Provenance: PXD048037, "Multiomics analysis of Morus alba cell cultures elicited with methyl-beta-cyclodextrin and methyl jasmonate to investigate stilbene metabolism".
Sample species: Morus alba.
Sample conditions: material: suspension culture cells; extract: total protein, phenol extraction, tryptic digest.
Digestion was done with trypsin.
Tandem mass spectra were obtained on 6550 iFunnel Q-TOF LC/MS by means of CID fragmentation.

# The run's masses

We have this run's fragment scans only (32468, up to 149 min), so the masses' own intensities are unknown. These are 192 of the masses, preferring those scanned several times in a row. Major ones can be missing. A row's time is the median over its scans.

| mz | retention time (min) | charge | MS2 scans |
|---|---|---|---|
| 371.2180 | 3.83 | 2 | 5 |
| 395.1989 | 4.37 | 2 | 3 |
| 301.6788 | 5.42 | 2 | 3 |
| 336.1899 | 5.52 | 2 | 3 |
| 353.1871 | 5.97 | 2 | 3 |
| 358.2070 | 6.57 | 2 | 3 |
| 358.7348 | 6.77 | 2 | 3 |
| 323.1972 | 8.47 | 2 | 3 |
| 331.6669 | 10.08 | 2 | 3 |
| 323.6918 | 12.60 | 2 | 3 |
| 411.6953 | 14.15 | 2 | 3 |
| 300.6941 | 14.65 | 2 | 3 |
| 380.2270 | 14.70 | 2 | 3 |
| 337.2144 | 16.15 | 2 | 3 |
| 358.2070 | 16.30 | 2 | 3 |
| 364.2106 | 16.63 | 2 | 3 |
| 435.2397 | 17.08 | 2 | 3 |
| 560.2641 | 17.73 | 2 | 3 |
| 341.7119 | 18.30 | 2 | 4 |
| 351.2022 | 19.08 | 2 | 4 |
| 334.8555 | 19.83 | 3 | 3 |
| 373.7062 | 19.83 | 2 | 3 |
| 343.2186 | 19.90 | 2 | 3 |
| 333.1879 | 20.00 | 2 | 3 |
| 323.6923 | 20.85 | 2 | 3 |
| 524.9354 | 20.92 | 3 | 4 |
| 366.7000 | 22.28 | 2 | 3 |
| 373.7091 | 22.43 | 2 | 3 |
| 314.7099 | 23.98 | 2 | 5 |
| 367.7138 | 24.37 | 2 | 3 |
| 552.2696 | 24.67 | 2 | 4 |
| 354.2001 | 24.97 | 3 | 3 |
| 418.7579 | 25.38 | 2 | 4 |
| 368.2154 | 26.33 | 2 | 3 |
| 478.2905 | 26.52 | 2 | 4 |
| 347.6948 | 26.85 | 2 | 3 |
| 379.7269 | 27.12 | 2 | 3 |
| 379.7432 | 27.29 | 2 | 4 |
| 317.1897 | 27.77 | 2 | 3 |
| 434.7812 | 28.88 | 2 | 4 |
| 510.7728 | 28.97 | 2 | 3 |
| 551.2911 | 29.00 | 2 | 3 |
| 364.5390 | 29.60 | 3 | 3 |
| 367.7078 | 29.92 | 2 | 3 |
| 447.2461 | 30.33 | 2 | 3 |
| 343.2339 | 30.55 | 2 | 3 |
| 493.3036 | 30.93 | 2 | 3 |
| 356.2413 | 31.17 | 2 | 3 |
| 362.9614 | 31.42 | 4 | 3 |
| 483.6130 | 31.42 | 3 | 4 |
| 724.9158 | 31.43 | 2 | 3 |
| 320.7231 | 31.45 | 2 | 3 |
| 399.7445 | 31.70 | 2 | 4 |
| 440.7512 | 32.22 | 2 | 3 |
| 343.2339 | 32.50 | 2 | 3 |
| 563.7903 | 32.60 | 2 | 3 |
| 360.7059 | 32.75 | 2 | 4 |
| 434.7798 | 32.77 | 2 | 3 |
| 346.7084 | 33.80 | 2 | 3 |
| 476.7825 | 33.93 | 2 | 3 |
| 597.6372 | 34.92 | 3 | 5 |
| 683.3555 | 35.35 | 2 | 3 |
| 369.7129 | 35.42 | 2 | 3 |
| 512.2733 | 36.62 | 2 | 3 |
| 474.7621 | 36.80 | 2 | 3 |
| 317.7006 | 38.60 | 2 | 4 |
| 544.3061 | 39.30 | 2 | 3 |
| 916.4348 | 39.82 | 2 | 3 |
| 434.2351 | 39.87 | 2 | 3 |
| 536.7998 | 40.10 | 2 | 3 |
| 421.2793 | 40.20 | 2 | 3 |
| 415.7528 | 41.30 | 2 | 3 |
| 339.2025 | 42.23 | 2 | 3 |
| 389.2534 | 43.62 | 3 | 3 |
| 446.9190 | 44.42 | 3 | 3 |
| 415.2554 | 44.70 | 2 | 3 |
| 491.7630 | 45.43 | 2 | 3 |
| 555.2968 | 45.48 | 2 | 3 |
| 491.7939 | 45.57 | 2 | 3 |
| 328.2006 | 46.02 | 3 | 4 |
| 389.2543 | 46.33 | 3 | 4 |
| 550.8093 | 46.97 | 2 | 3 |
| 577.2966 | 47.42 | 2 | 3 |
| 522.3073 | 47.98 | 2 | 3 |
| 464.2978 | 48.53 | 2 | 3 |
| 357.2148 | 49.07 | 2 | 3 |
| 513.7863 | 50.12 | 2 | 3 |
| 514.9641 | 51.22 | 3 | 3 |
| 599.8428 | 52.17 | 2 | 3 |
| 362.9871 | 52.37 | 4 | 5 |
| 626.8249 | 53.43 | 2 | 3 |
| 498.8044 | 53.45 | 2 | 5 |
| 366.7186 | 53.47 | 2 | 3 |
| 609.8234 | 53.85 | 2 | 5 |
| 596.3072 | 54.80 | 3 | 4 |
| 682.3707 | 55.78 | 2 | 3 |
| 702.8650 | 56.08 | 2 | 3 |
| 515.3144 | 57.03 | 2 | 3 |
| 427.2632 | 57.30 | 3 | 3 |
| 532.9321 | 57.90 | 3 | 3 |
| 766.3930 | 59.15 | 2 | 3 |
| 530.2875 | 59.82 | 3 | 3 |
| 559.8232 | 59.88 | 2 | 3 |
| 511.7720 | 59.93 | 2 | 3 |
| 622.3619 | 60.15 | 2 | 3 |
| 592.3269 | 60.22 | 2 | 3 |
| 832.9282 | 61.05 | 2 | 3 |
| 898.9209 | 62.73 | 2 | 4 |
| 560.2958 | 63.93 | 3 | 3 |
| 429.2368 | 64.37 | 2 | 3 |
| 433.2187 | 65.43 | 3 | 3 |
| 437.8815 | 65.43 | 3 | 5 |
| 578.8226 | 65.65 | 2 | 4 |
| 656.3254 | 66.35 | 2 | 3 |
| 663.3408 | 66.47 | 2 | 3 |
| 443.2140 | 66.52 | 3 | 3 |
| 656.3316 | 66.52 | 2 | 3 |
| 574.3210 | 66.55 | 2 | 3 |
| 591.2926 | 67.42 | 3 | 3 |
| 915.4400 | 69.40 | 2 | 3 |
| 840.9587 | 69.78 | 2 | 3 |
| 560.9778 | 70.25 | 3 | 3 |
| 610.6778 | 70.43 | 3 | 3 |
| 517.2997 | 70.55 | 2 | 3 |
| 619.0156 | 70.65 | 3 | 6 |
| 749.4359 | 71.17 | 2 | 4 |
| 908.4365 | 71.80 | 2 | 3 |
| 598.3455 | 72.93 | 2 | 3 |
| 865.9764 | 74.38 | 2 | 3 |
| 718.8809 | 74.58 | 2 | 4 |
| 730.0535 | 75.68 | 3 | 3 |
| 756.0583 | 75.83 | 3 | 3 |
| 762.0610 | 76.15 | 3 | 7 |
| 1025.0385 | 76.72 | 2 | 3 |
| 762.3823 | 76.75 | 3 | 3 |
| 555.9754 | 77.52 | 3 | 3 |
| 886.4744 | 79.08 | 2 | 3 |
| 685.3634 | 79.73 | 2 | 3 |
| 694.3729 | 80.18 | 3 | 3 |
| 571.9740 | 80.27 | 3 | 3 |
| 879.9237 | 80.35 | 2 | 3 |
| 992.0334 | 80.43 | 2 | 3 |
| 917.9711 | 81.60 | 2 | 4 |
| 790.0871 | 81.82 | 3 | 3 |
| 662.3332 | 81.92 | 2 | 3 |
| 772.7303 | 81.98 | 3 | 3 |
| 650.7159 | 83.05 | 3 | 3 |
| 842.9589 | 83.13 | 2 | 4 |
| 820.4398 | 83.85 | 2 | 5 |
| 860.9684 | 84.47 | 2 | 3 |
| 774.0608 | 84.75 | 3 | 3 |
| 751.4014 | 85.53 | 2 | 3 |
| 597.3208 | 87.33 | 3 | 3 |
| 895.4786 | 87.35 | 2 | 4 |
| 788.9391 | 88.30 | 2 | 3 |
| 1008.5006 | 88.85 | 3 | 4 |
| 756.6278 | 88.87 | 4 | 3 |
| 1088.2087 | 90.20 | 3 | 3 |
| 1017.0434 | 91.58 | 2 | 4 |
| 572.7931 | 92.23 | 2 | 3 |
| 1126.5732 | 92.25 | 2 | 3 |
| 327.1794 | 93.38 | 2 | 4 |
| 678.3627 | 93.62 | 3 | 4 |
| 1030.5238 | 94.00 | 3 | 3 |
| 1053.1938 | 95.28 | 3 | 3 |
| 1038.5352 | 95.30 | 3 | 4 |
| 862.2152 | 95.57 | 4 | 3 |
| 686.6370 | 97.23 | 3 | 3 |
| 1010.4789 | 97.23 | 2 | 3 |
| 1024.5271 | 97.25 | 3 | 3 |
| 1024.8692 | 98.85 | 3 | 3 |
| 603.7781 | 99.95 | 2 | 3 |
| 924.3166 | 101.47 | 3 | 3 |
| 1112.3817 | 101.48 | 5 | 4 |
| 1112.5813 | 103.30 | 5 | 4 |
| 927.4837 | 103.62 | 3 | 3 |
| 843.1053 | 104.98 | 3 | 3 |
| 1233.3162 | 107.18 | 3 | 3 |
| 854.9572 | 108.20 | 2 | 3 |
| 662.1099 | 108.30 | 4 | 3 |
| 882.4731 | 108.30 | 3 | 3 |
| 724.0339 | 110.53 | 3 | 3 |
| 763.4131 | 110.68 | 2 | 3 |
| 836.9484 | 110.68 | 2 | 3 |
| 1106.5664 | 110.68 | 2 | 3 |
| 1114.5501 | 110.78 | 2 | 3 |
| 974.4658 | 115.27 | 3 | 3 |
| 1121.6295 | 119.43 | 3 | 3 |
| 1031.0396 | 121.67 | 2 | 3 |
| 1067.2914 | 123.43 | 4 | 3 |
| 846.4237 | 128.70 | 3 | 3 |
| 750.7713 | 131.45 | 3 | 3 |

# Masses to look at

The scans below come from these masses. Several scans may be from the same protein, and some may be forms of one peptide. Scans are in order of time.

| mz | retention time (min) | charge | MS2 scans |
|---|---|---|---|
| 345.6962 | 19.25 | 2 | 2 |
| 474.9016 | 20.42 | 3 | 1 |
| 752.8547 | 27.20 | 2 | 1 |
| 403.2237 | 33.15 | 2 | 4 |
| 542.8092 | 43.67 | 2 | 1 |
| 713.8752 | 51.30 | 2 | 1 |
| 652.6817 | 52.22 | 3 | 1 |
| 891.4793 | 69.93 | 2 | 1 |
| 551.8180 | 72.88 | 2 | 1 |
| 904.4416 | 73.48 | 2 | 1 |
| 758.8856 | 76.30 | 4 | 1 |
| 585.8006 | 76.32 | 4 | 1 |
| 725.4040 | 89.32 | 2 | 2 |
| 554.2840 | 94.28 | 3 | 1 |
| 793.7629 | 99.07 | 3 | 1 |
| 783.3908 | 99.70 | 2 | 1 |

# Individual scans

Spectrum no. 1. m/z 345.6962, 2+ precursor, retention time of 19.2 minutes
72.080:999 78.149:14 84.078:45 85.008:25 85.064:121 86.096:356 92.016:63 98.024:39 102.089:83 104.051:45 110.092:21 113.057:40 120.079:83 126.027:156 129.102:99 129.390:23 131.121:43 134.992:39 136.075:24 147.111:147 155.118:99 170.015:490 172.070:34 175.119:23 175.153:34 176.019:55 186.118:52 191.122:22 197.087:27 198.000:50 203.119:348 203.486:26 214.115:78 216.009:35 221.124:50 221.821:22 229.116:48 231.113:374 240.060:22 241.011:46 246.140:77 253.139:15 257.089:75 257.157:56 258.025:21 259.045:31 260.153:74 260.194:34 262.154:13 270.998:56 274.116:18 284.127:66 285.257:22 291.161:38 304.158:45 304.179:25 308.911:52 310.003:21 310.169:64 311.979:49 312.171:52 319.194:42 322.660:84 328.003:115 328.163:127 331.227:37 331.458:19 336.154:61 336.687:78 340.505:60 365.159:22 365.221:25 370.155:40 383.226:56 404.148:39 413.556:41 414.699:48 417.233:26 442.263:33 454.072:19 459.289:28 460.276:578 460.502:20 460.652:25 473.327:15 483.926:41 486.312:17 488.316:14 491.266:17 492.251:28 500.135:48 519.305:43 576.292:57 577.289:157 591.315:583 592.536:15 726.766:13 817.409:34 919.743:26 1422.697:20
Identified fragments: no ion series assigned
Proposed peptide: none found

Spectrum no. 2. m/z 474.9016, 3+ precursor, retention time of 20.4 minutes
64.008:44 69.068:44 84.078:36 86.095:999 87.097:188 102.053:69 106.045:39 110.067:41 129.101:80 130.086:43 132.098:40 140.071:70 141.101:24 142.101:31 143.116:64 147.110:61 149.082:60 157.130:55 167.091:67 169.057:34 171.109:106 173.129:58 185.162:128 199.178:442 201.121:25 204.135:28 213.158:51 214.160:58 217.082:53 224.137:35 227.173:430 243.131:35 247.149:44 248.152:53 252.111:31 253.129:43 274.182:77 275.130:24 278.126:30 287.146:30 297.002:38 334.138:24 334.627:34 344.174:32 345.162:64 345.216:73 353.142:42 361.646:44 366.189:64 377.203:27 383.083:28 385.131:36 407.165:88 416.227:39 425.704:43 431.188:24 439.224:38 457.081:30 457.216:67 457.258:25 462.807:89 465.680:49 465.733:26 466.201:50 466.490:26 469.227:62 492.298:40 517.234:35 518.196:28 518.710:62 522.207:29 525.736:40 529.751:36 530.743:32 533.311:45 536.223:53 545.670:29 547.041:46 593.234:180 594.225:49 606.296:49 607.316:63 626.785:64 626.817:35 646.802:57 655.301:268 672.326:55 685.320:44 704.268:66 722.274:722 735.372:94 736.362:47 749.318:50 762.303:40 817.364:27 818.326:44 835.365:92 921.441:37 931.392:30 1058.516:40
Identified fragments:
86.095 → immonium L/I
655.301 → y12++
87.097 → immonium L/I 13C
171.109 → b2+
274.182 → y2+
345.216 → y3+
102.053 → immonium E
143.116 → a2+
626.785 → y11++
607.316 → y5+
469.227 → precursor-NH3+++
646.802 → y12-NH3++
466.201 → b9++
736.362 → y6+
425.704 → y7++
1058.516 → y9+
492.298 → y4+
921.441 → y8+
529.751 → y9++
344.174 → b7++
530.743 → b10-H2O++
931.392 → b9+
287.146 → b6++
334.138 → internal DFA
Proposed peptide: IGGHHANEDFAVR, probability 0.99

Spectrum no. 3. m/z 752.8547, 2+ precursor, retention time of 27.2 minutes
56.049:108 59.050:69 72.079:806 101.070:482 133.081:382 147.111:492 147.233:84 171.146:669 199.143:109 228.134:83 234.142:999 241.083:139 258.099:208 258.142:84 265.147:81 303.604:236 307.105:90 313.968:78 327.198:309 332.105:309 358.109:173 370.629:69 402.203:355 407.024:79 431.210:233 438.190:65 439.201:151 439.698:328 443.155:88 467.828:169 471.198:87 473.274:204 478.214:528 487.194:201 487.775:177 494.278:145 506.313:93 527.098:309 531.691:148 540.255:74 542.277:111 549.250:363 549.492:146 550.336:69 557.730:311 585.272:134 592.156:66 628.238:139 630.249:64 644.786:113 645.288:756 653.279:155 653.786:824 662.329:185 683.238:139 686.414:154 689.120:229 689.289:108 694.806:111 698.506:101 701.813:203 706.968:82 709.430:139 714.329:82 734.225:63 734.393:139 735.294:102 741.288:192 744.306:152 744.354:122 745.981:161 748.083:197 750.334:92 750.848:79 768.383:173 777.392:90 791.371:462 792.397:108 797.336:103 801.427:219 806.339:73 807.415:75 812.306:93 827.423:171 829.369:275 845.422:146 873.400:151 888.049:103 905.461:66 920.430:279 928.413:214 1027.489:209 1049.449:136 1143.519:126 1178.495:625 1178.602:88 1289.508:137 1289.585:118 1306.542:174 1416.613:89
Identified fragments:
234.142 → y2+
653.786 → y11++
72.079 → immonium V
171.146 → a2+
1178.495 → y10+
478.214 → y4+
147.111 → y1+
101.070 → immonium Q
791.371 → y7+
549.250 → y5+
327.198 → b3+
332.105 → internal DES
920.430 → y8+
1027.489 → b9+
1306.542 → y11+
1289.508 → y11-NH3+
1049.449 → y9+
744.354 → precursor-NH3++
644.786 → y11-H2O++
694.806 → y12-NH3++
199.143 → b2+
714.329 → b6+
Proposed peptide: VVQEEEE(me)VADESK, probability 0.55; another sequence or form, probability 0.45

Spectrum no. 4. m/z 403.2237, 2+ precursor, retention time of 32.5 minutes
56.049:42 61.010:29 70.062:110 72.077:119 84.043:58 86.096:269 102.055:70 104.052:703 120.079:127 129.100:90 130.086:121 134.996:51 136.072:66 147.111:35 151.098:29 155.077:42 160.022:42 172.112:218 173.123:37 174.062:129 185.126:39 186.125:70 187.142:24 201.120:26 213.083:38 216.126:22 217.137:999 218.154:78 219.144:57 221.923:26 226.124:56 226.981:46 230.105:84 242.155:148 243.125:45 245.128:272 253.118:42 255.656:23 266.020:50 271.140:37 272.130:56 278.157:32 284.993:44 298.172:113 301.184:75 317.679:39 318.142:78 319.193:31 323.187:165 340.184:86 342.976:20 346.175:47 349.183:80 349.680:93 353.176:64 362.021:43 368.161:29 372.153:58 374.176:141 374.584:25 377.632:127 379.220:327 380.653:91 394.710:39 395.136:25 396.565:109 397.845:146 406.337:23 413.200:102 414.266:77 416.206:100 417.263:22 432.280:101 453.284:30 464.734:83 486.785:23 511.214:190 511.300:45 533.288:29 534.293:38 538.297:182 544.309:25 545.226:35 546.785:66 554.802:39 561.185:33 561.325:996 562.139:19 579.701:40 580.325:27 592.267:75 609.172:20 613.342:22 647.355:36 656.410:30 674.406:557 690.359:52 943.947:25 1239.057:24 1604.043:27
Identified fragments:
217.137 → a2+
561.325 → y5+
104.052 → immonium M
674.406 → y6+
245.128 → b2+
86.096 → immonium L/I
374.176 → b3+
130.086 → y1-NH3+
432.280 → y4+
218.154 → y2+
414.266 → y4-H2O+
301.184 → y3-H2O+
102.055 → immonium E
84.043 → immonium E-H2O
346.175 → a3+
394.710 → precursor-NH3++
147.111 → y1+
319.193 → y3+
656.410 → y6-H2O+
201.120 → y2-NH3+
Proposed peptide: MIEITAK, probability 0.90

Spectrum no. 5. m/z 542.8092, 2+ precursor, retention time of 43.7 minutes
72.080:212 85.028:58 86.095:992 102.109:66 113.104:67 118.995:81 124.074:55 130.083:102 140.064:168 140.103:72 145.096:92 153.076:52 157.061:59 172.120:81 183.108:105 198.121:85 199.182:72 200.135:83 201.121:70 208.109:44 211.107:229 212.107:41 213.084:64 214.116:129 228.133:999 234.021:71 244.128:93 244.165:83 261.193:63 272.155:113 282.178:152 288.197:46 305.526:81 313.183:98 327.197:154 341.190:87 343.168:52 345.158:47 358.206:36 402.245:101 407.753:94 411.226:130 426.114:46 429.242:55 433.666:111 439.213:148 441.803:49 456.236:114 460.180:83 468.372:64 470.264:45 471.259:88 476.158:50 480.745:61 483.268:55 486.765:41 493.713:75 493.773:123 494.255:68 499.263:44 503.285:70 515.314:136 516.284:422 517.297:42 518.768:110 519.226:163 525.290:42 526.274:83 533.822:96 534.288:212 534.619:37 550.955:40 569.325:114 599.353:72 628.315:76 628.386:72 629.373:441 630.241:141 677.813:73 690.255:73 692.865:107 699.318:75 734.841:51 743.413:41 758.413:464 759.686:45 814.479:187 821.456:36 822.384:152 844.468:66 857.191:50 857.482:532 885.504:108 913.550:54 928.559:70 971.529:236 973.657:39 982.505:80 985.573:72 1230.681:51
Identified fragments:
228.133 → b2+
86.095 → immonium L/I
857.482 → y7+
758.413 → y6+
629.373 → y5+
516.284 → y4+
971.529 → y8+
211.107 → b2-NH3+
72.080 → immonium V
534.288 → precursor-NH3++
327.197 → b3+
439.213 → b4-NH3+
214.116 → internal NV
569.325 → b5+
456.236 → b4+
402.245 → y3+
200.135 → a2+
429.242 → y7++
288.197 → y2+
499.263 → y4-NH3+
Proposed peptide: INVEINNIR, probability 0.99

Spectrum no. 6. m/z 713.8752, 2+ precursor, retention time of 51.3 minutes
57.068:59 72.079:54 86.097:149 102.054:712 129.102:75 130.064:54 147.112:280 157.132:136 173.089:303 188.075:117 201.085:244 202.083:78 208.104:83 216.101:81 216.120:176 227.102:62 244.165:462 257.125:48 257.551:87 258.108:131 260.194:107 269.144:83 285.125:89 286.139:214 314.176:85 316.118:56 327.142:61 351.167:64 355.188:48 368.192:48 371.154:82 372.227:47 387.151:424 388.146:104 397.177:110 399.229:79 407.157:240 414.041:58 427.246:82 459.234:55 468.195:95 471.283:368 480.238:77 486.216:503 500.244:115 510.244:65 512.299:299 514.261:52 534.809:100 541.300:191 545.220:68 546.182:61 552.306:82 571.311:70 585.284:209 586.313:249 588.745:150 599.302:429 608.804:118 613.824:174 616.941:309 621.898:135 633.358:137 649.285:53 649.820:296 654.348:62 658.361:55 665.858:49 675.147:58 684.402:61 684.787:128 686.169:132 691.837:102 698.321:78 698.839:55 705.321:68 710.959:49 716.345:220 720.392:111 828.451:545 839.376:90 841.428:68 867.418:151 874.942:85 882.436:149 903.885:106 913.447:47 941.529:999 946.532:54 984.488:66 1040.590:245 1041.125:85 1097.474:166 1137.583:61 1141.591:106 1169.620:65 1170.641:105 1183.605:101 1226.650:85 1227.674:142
Identified fragments:
941.529 → y8+
102.054 → immonium E
828.451 → y7+
486.216 → b5+
244.165 → y2+
599.302 → b6+
387.151 → b4+
173.089 → a2+
512.299 → y9-NH3++
147.112 → y1+
586.313 → y5+
1040.590 → y9+
201.085 → b2+
286.139 → internal GEV
613.824 → y11++
86.097 → immonium L/I
258.108 → b3+
1183.605 → b11+
1226.650 → y11+
129.102 → y1-H2O+
571.311 → a6+
841.428 → b8+
1169.620 → y10+
72.079 → immonium V
372.227 → y3+
Proposed peptide: AEGEVILEDVQPK, probability 0.99

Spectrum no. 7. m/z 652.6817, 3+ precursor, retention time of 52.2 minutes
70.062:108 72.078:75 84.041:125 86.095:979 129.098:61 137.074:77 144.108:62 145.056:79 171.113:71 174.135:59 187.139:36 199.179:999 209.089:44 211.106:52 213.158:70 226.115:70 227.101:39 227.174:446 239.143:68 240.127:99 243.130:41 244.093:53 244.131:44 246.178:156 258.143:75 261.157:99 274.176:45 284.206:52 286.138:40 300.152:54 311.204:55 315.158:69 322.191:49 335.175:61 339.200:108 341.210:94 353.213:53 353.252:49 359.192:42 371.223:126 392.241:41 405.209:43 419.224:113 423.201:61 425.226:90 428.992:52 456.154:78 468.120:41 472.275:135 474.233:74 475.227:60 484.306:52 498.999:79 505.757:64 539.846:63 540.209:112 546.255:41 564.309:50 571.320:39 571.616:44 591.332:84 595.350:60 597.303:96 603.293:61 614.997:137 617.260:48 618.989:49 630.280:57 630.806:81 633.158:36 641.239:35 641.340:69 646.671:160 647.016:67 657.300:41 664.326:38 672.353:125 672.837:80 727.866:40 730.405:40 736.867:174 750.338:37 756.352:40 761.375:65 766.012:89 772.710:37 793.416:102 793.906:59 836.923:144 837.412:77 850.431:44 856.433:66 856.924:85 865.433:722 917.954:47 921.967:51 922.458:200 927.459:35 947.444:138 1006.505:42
Identified fragments:
199.179 → a2+
86.095 → immonium L/I
865.433 → y16++
227.174 → b2+
736.867 → y13++
646.671 → precursor-H2O+++
246.178 → y2+
836.923 → y15++
472.275 → y4+
371.223 → b4+
672.353 → y12++
793.416 → y14++
856.924 → y16-NH3++
258.143 → internal KE
171.113 → internal LG
647.016 → precursor-NH3+++
856.433 → y16-H2O++
505.757 → y9-H2O++
595.350 → b6-H2O+
353.213 → b4-H2O+
484.306 → b5+
921.967 → y17++
727.866 → y13-H2O++
571.320 → y10++
227.101 → internal EP
Proposed peptide: LLGSLESDLNGQKEPEVK, probability 0.99

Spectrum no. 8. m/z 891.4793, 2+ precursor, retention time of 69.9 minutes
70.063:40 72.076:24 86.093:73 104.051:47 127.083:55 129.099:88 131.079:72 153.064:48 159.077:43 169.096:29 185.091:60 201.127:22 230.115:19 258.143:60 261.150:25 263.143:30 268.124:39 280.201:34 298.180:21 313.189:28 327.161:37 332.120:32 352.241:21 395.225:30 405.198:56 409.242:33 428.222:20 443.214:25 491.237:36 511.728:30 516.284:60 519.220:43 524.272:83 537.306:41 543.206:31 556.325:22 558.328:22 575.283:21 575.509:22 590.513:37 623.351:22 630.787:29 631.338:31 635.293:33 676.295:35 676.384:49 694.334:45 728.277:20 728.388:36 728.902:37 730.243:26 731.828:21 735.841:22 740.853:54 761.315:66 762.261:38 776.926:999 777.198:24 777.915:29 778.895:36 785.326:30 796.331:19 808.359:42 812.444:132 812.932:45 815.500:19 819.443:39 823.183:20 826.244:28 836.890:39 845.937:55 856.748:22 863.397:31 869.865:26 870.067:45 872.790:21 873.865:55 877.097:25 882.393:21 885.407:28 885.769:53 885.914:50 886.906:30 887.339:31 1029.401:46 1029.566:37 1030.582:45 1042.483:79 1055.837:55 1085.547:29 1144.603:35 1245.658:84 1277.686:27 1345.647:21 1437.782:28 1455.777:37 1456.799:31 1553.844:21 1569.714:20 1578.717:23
Identified fragments:
776.926 → y14++
812.444 → y15++
1245.658 → y11+
524.272 → internal PPLTD
258.143 → y2-H2O+
405.198 → y3+
159.077 → b2+
537.306 → b6+
70.063 → immonium P
819.443 → y7+
327.161 → b4+
1455.777 → y13+
1029.566 → y9+
728.388 → y13++
1144.603 → y10+
409.242 → internal PPLT
1437.782 → y13-H2O+
230.115 → b3+
Proposed peptide: SAAPPLTDPITLTVEEK, probability 0.99

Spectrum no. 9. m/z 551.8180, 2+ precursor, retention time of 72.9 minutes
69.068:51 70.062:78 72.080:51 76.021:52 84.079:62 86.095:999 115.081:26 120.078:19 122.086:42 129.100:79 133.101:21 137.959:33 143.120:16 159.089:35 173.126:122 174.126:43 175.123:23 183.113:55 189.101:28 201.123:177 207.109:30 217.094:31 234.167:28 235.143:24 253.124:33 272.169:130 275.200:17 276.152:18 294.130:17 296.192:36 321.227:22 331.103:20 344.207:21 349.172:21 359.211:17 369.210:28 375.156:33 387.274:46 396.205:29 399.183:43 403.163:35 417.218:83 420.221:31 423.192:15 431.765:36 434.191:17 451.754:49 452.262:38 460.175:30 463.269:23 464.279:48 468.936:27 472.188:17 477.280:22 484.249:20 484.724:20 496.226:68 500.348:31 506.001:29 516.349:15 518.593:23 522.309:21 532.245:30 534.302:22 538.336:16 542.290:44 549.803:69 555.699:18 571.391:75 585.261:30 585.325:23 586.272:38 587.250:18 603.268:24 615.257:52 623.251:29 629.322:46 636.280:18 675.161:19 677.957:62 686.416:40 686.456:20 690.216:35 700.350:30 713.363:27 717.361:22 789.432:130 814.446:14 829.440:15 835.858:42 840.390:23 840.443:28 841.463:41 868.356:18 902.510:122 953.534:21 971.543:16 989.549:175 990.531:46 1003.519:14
Identified fragments:
86.095 → immonium L/I
201.123 → b2+
989.549 → y9+
789.432 → y7+
173.126 → a2+
902.510 → y8+
417.218 → b4+
571.391 → y5+
183.113 → b2-H2O+
72.080 → immonium V
451.754 → y8++
387.274 → y3+
686.416 → y6+
296.192 → b3-H2O+
403.163 → internal LCDA
500.348 → y4+
585.261 → b6-H2O+
532.245 → b5+
971.543 → y9-H2O+
829.440 → b8+
Proposed peptide: ISLCDALIVR, probability 0.99

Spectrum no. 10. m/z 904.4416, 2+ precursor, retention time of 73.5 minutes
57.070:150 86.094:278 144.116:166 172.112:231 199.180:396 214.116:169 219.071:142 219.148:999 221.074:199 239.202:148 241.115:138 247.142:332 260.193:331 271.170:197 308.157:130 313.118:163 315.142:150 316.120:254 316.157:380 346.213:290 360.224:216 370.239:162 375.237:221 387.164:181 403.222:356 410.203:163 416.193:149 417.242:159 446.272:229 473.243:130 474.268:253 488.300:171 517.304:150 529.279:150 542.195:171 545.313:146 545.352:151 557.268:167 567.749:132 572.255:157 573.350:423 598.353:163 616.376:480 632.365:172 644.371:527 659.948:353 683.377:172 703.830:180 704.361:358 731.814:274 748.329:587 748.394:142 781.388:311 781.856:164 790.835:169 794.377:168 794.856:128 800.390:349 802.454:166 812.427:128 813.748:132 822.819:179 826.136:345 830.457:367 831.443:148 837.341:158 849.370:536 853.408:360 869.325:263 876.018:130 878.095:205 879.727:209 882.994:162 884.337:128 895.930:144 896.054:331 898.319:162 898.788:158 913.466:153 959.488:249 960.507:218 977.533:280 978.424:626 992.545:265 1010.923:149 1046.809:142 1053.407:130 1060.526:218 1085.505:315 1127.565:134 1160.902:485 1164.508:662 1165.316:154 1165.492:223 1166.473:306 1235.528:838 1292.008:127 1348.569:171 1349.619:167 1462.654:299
Identified fragments:
219.148 → a2+
1235.528 → y10+
1164.508 → y9+
978.424 → y8+
748.329 → y6+
849.370 → y7+
644.371 → b7+
616.376 → a7+
573.350 → b6+
830.457 → b8+
247.142 → b2+
1462.654 → y13+
346.213 → b3+
86.094 → immonium L/I
959.488 → b9+
1060.526 → b10+
387.164 → internal AWE
214.116 → internal VGG
802.454 → a8+
895.930 → precursor-NH3++
812.427 → b8-H2O+
Proposed peptide: VFVGGLAWETPTDEMR, probability 0.90

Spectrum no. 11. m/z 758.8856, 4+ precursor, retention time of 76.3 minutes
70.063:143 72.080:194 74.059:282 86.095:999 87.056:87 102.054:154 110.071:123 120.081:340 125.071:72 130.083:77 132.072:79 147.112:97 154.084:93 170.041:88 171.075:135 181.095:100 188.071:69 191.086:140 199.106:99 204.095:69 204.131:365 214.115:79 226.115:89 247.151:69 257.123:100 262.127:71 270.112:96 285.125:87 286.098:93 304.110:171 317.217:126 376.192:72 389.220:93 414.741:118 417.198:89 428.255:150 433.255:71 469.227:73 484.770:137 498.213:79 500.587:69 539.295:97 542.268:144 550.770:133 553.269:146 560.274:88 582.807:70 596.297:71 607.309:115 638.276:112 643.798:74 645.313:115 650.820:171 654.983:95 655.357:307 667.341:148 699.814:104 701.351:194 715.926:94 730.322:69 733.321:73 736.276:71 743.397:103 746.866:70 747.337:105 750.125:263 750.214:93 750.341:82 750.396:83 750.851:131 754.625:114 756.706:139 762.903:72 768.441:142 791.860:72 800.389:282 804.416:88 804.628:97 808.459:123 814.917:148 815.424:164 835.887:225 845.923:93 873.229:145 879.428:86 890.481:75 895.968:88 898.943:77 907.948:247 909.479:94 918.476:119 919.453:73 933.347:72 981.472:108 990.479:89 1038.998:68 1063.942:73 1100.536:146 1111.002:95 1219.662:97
Identified fragments:
86.095 → immonium L/I
120.081 → immonium F
655.357 → b6+
74.059 → immonium T
907.948 → y16++
701.351 → y12++
72.080 → immonium V
650.820 → y11++
815.424 → y14++ 13C
102.054 → immonium E
814.917 → y14++
1100.536 → y9+
542.268 → b5+
70.063 → immonium P
768.441 → b7+
550.770 → y9++
110.071 → immonium H
607.309 → y10++
754.625 → precursor-NH3++++
981.472 → y17++
417.198 → internal ISTD
87.056 → immonium N
879.428 → y15++
898.943 → y16-H2O++
1038.998 → y18++
Proposed peptide: FHSIGIISTDFGEINTSLPVNEDQKDR, probability 0.90

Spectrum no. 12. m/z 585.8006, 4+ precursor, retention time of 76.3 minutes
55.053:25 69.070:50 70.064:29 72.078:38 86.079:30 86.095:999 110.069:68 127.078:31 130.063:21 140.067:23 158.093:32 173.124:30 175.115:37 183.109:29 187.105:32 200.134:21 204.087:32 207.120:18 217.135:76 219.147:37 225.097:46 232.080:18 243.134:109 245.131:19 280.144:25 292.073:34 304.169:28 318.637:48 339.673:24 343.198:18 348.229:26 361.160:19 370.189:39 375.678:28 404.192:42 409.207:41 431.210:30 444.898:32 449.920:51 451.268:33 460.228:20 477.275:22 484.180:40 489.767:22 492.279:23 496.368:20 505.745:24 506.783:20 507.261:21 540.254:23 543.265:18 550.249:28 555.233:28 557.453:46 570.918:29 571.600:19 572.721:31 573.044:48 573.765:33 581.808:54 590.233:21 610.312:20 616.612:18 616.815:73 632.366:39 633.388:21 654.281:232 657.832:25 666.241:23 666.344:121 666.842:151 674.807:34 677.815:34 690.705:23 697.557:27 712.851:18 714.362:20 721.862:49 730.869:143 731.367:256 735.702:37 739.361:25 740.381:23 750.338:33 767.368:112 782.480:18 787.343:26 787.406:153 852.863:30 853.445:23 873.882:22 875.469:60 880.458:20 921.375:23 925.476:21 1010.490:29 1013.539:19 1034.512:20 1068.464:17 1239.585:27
Identified fragments:
86.095 → immonium L/I
654.281 → b6+
787.406 → y14++
666.842 → y12++ 13C
730.869 → y13++
666.344 → y12++
767.368 → b7+
243.134 → internal IE
616.815 → y11++
110.069 → immonium H
875.469 → y8+
721.862 → y13-H2O++
318.637 → b6-H2O++
225.097 → b2+
632.366 → y6+
72.078 → immonium V
750.338 → b7-NH3+
158.093 → y1-NH3+
375.678 → b7-NH3++
657.832 → y12-NH3++
880.458 → b8+
Proposed peptide: SHTVDNLIEVGYHGWSGLSLR, probability 0.90

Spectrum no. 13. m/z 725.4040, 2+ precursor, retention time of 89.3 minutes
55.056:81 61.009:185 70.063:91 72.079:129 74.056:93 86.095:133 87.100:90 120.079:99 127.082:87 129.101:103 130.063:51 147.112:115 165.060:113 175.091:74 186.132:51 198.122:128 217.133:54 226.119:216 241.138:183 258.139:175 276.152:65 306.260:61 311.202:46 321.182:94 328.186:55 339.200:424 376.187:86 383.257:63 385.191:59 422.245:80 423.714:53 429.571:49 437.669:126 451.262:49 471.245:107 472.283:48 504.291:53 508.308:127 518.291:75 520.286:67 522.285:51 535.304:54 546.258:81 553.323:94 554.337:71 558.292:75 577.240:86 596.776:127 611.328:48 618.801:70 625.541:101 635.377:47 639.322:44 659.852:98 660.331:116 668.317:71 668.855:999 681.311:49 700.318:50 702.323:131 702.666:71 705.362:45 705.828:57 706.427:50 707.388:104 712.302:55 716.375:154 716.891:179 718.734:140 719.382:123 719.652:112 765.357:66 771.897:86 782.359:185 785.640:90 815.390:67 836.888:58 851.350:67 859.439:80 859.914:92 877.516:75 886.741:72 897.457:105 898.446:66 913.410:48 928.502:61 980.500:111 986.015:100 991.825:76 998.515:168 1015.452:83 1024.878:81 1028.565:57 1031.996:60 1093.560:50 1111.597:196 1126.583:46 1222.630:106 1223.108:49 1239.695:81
Identified fragments:
668.855 → y11++
339.200 → b3+
1111.597 → y9+
716.891 → precursor-NH3++
258.139 → y2-H2O+
998.515 → y8+
86.095 → immonium L/I
72.079 → immonium V
660.331 → y11-NH3++
147.112 → y1+
980.500 → y8-H2O+
1222.630 → y10-NH3+
897.457 → y7+
129.101 → y1-H2O+
120.079 → immonium F
659.852 → y11-H2O++
553.323 → b5+
70.063 → immonium P
276.152 → y2+
928.502 → b8+
328.186 → internal DLV
504.291 → y4-H2O+
522.285 → y4+
611.328 → y10-H2O++
635.377 → y5+
311.202 → a3+
Proposed peptide: IPQLTFDLVFEK, probability 0.99

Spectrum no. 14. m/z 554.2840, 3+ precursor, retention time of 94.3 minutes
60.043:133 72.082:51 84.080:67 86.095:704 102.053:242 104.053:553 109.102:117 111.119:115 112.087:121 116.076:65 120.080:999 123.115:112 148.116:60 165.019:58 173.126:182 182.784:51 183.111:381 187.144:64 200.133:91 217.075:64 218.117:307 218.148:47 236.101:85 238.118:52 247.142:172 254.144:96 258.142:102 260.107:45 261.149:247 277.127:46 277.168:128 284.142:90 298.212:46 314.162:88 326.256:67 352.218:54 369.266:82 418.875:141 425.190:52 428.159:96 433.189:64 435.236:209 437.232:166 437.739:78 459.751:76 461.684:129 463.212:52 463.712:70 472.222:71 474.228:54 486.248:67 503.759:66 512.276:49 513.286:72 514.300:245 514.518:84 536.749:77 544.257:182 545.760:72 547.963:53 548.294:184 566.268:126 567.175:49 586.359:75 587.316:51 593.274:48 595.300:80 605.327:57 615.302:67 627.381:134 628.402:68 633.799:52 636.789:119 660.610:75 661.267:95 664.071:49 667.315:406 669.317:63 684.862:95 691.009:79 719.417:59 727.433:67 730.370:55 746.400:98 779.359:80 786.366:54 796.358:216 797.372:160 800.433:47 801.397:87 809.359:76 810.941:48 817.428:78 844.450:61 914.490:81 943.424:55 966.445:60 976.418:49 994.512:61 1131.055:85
Identified fragments:
120.080 → immonium F
86.095 → immonium L/I
104.053 → immonium M
667.315 → y5+
183.111 → b2-H2O+
218.117 → y3++
102.053 → immonium E
796.358 → y6+
435.236 → y3+
173.126 → a2+
60.043 → immonium S
566.268 → y4+
112.087 → immonium R-NH3
258.142 → internal SAV
254.144 → b3-H2O+
536.749 → y8-H2O++
472.222 → y7++
994.512 → b9+
943.424 → y7+
463.212 → y7-H2O++
72.082 → immonium V
Proposed peptide: ISAVSIFFETMPYR, probability 0.90

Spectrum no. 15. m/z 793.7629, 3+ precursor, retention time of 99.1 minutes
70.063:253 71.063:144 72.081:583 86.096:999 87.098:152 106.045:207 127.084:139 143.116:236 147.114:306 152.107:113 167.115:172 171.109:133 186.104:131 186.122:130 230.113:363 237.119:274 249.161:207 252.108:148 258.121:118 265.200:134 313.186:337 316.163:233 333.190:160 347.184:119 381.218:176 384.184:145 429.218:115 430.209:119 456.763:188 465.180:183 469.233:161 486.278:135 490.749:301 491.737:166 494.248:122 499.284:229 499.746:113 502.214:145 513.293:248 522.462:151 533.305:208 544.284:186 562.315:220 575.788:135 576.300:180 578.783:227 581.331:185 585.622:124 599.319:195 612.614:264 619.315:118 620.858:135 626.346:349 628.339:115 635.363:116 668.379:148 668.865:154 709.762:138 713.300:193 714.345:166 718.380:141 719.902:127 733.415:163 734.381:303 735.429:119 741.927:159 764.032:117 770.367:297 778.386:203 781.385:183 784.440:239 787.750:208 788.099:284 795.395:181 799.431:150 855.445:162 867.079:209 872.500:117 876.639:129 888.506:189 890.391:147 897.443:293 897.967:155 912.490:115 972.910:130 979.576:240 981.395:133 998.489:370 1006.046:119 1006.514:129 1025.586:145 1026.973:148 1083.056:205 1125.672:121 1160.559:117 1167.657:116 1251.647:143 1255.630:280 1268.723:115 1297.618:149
Identified fragments:
86.096 → immonium L/I
72.081 → immonium V
998.489 → y8+
626.346 → b12-NH3++
147.114 → y1+
734.381 → y6+
490.749 → y8-H2O++
897.443 → y7+
788.099 → precursor-NH3+++
1255.630 → y11+
513.293 → b9++
316.163 → y2-NH3+
787.750 → precursor-H2O+++
533.305 → y4+
1083.056 → y19++
576.300 → y10-NH3++
733.415 → b14-NH3++
333.190 → y2+
741.927 → b14++
87.098 → immonium L/I 13C
1025.586 → b9+
575.788 → y10-H2O++
619.315 → y11-H2O++
1268.723 → b12+
912.490 → b8+
499.746 → y8++
Proposed peptide: LTFSVLHNIVSGLTYSNTVWK, probability 0.99

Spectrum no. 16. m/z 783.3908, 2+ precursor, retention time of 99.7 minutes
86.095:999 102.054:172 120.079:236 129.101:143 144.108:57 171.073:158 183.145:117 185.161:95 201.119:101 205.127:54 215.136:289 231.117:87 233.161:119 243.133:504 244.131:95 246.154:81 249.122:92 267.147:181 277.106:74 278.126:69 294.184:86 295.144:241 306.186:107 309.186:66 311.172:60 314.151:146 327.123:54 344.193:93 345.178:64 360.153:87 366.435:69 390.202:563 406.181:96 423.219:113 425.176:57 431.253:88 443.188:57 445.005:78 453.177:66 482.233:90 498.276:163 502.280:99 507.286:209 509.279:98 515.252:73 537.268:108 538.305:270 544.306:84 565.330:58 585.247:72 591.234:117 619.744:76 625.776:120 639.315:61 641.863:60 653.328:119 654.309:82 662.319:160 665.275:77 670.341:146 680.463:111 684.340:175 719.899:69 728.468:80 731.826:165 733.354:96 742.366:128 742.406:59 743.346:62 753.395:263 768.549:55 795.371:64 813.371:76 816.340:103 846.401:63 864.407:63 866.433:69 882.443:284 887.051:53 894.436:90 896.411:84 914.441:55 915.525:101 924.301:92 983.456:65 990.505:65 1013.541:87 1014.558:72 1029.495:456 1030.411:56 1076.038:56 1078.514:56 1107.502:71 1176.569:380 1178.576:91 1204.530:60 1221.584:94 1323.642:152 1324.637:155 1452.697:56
Identified fragments:
86.095 → immonium L/I
390.202 → b3+
243.133 → b2+
1029.495 → y8+
1176.569 → y9+
215.136 → a2+
882.443 → y7+
538.305 → y4+
753.395 → y6+
295.144 → internal FF
120.079 → immonium F
267.147 → internal FF-CO
684.340 → b5+
102.054 → immonium E
662.319 → y10++
1324.637 → y10+ 13C
1323.642 → y10+
129.101 → y1-H2O+
653.328 → y10-H2O++
537.268 → b4+
509.279 → a4+
294.184 → y2+
896.411 → b7-H2O+
813.371 → b6+
515.252 → y8++
1107.502 → b9-H2O+
795.371 → b6-H2O+
1452.697 → y11+
914.441 → b7+
Proposed peptide: LEFFFETNPFFK, probability 0.99

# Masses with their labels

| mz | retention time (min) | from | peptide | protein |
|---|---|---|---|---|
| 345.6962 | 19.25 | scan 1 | unknown | - |
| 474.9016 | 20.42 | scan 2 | IGGHHANEDFAVR | 18 kDa Sin3-associated polypeptide (W9S5P2) |
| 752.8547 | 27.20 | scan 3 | VVQEEEE(me)VADESK (uncertain) | Rho GDP-dissociation inhibitor 1 (W9QSX4), if the peptide is right |
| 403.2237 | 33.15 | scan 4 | MIEITAK | Prefoldin subunit 1 (W9RLK5) |
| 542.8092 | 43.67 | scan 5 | INVEINNIR | Acid phosphatase 1 (W9QWY6) |
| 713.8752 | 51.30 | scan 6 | AEGEVILEDVQPK | Coatomer subunit delta (W9SBM6) |
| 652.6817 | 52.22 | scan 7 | LLGSLESDLNGQKEPEVK | Rho GDP-dissociation inhibitor 1 (W9QSX4) |
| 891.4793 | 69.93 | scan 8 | SAAPPLTDPITLTVEEK | Coatomer subunit delta (W9SBM6) |
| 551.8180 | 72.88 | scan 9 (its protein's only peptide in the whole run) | ISLCDALIVR | D-3-phosphoglycerate dehydrogenase (W9RGD2) (rests on one peptide) |
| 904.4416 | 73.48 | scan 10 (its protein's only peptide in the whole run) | VFVGGLAWETPTDEMR | RNA-binding protein 24 (W9R7P9) (rests on one peptide) |
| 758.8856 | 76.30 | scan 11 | FHSIGIISTDFGEINTSLPVNEDQKDR | Rho GDP-dissociation inhibitor 1 (W9QSX4) |
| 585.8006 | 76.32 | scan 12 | SHTVDNLIEVGYHGWSGLSLR | Acid phosphatase 1 (W9QWY6) |
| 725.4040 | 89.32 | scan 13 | IPQLTFDLVFEK | Histone deacetylase HDT1 (W9R3F0) |
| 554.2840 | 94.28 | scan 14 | ISAVSIFFETMPYR | Serine hydroxymethyltransferase (W9RZN3) |
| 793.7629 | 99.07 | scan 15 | LTFSVLHNIVSGLTYSNTVWK | Rho GDP-dissociation inhibitor 1 (W9QSX4) |
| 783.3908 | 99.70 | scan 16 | LEFFFETNPFFK | DNA repair protein recA-3-like protein (W9QJR4) |

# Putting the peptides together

- Scans 5 and 12: 2 peptides of Acid phosphatase 1 (L484_015858, W9QWY6, Morus notabilis). These scans cover residues 49-57 and 179-199 of its 257 residues.
- Scans 6 and 8: 2 peptides of Coatomer subunit delta (L484_018509, W9SBM6, Morus notabilis). These scans cover residues 261-273 and 279-295 of its 529 residues.
- Scans 7, 11 and 15: 3 peptides of Rho GDP-dissociation inhibitor 1 (L484_005939, W9QSX4, Morus notabilis). These scans cover residues 85-129 and 144-164 of its 278 residues. Scan 3 may belong here too.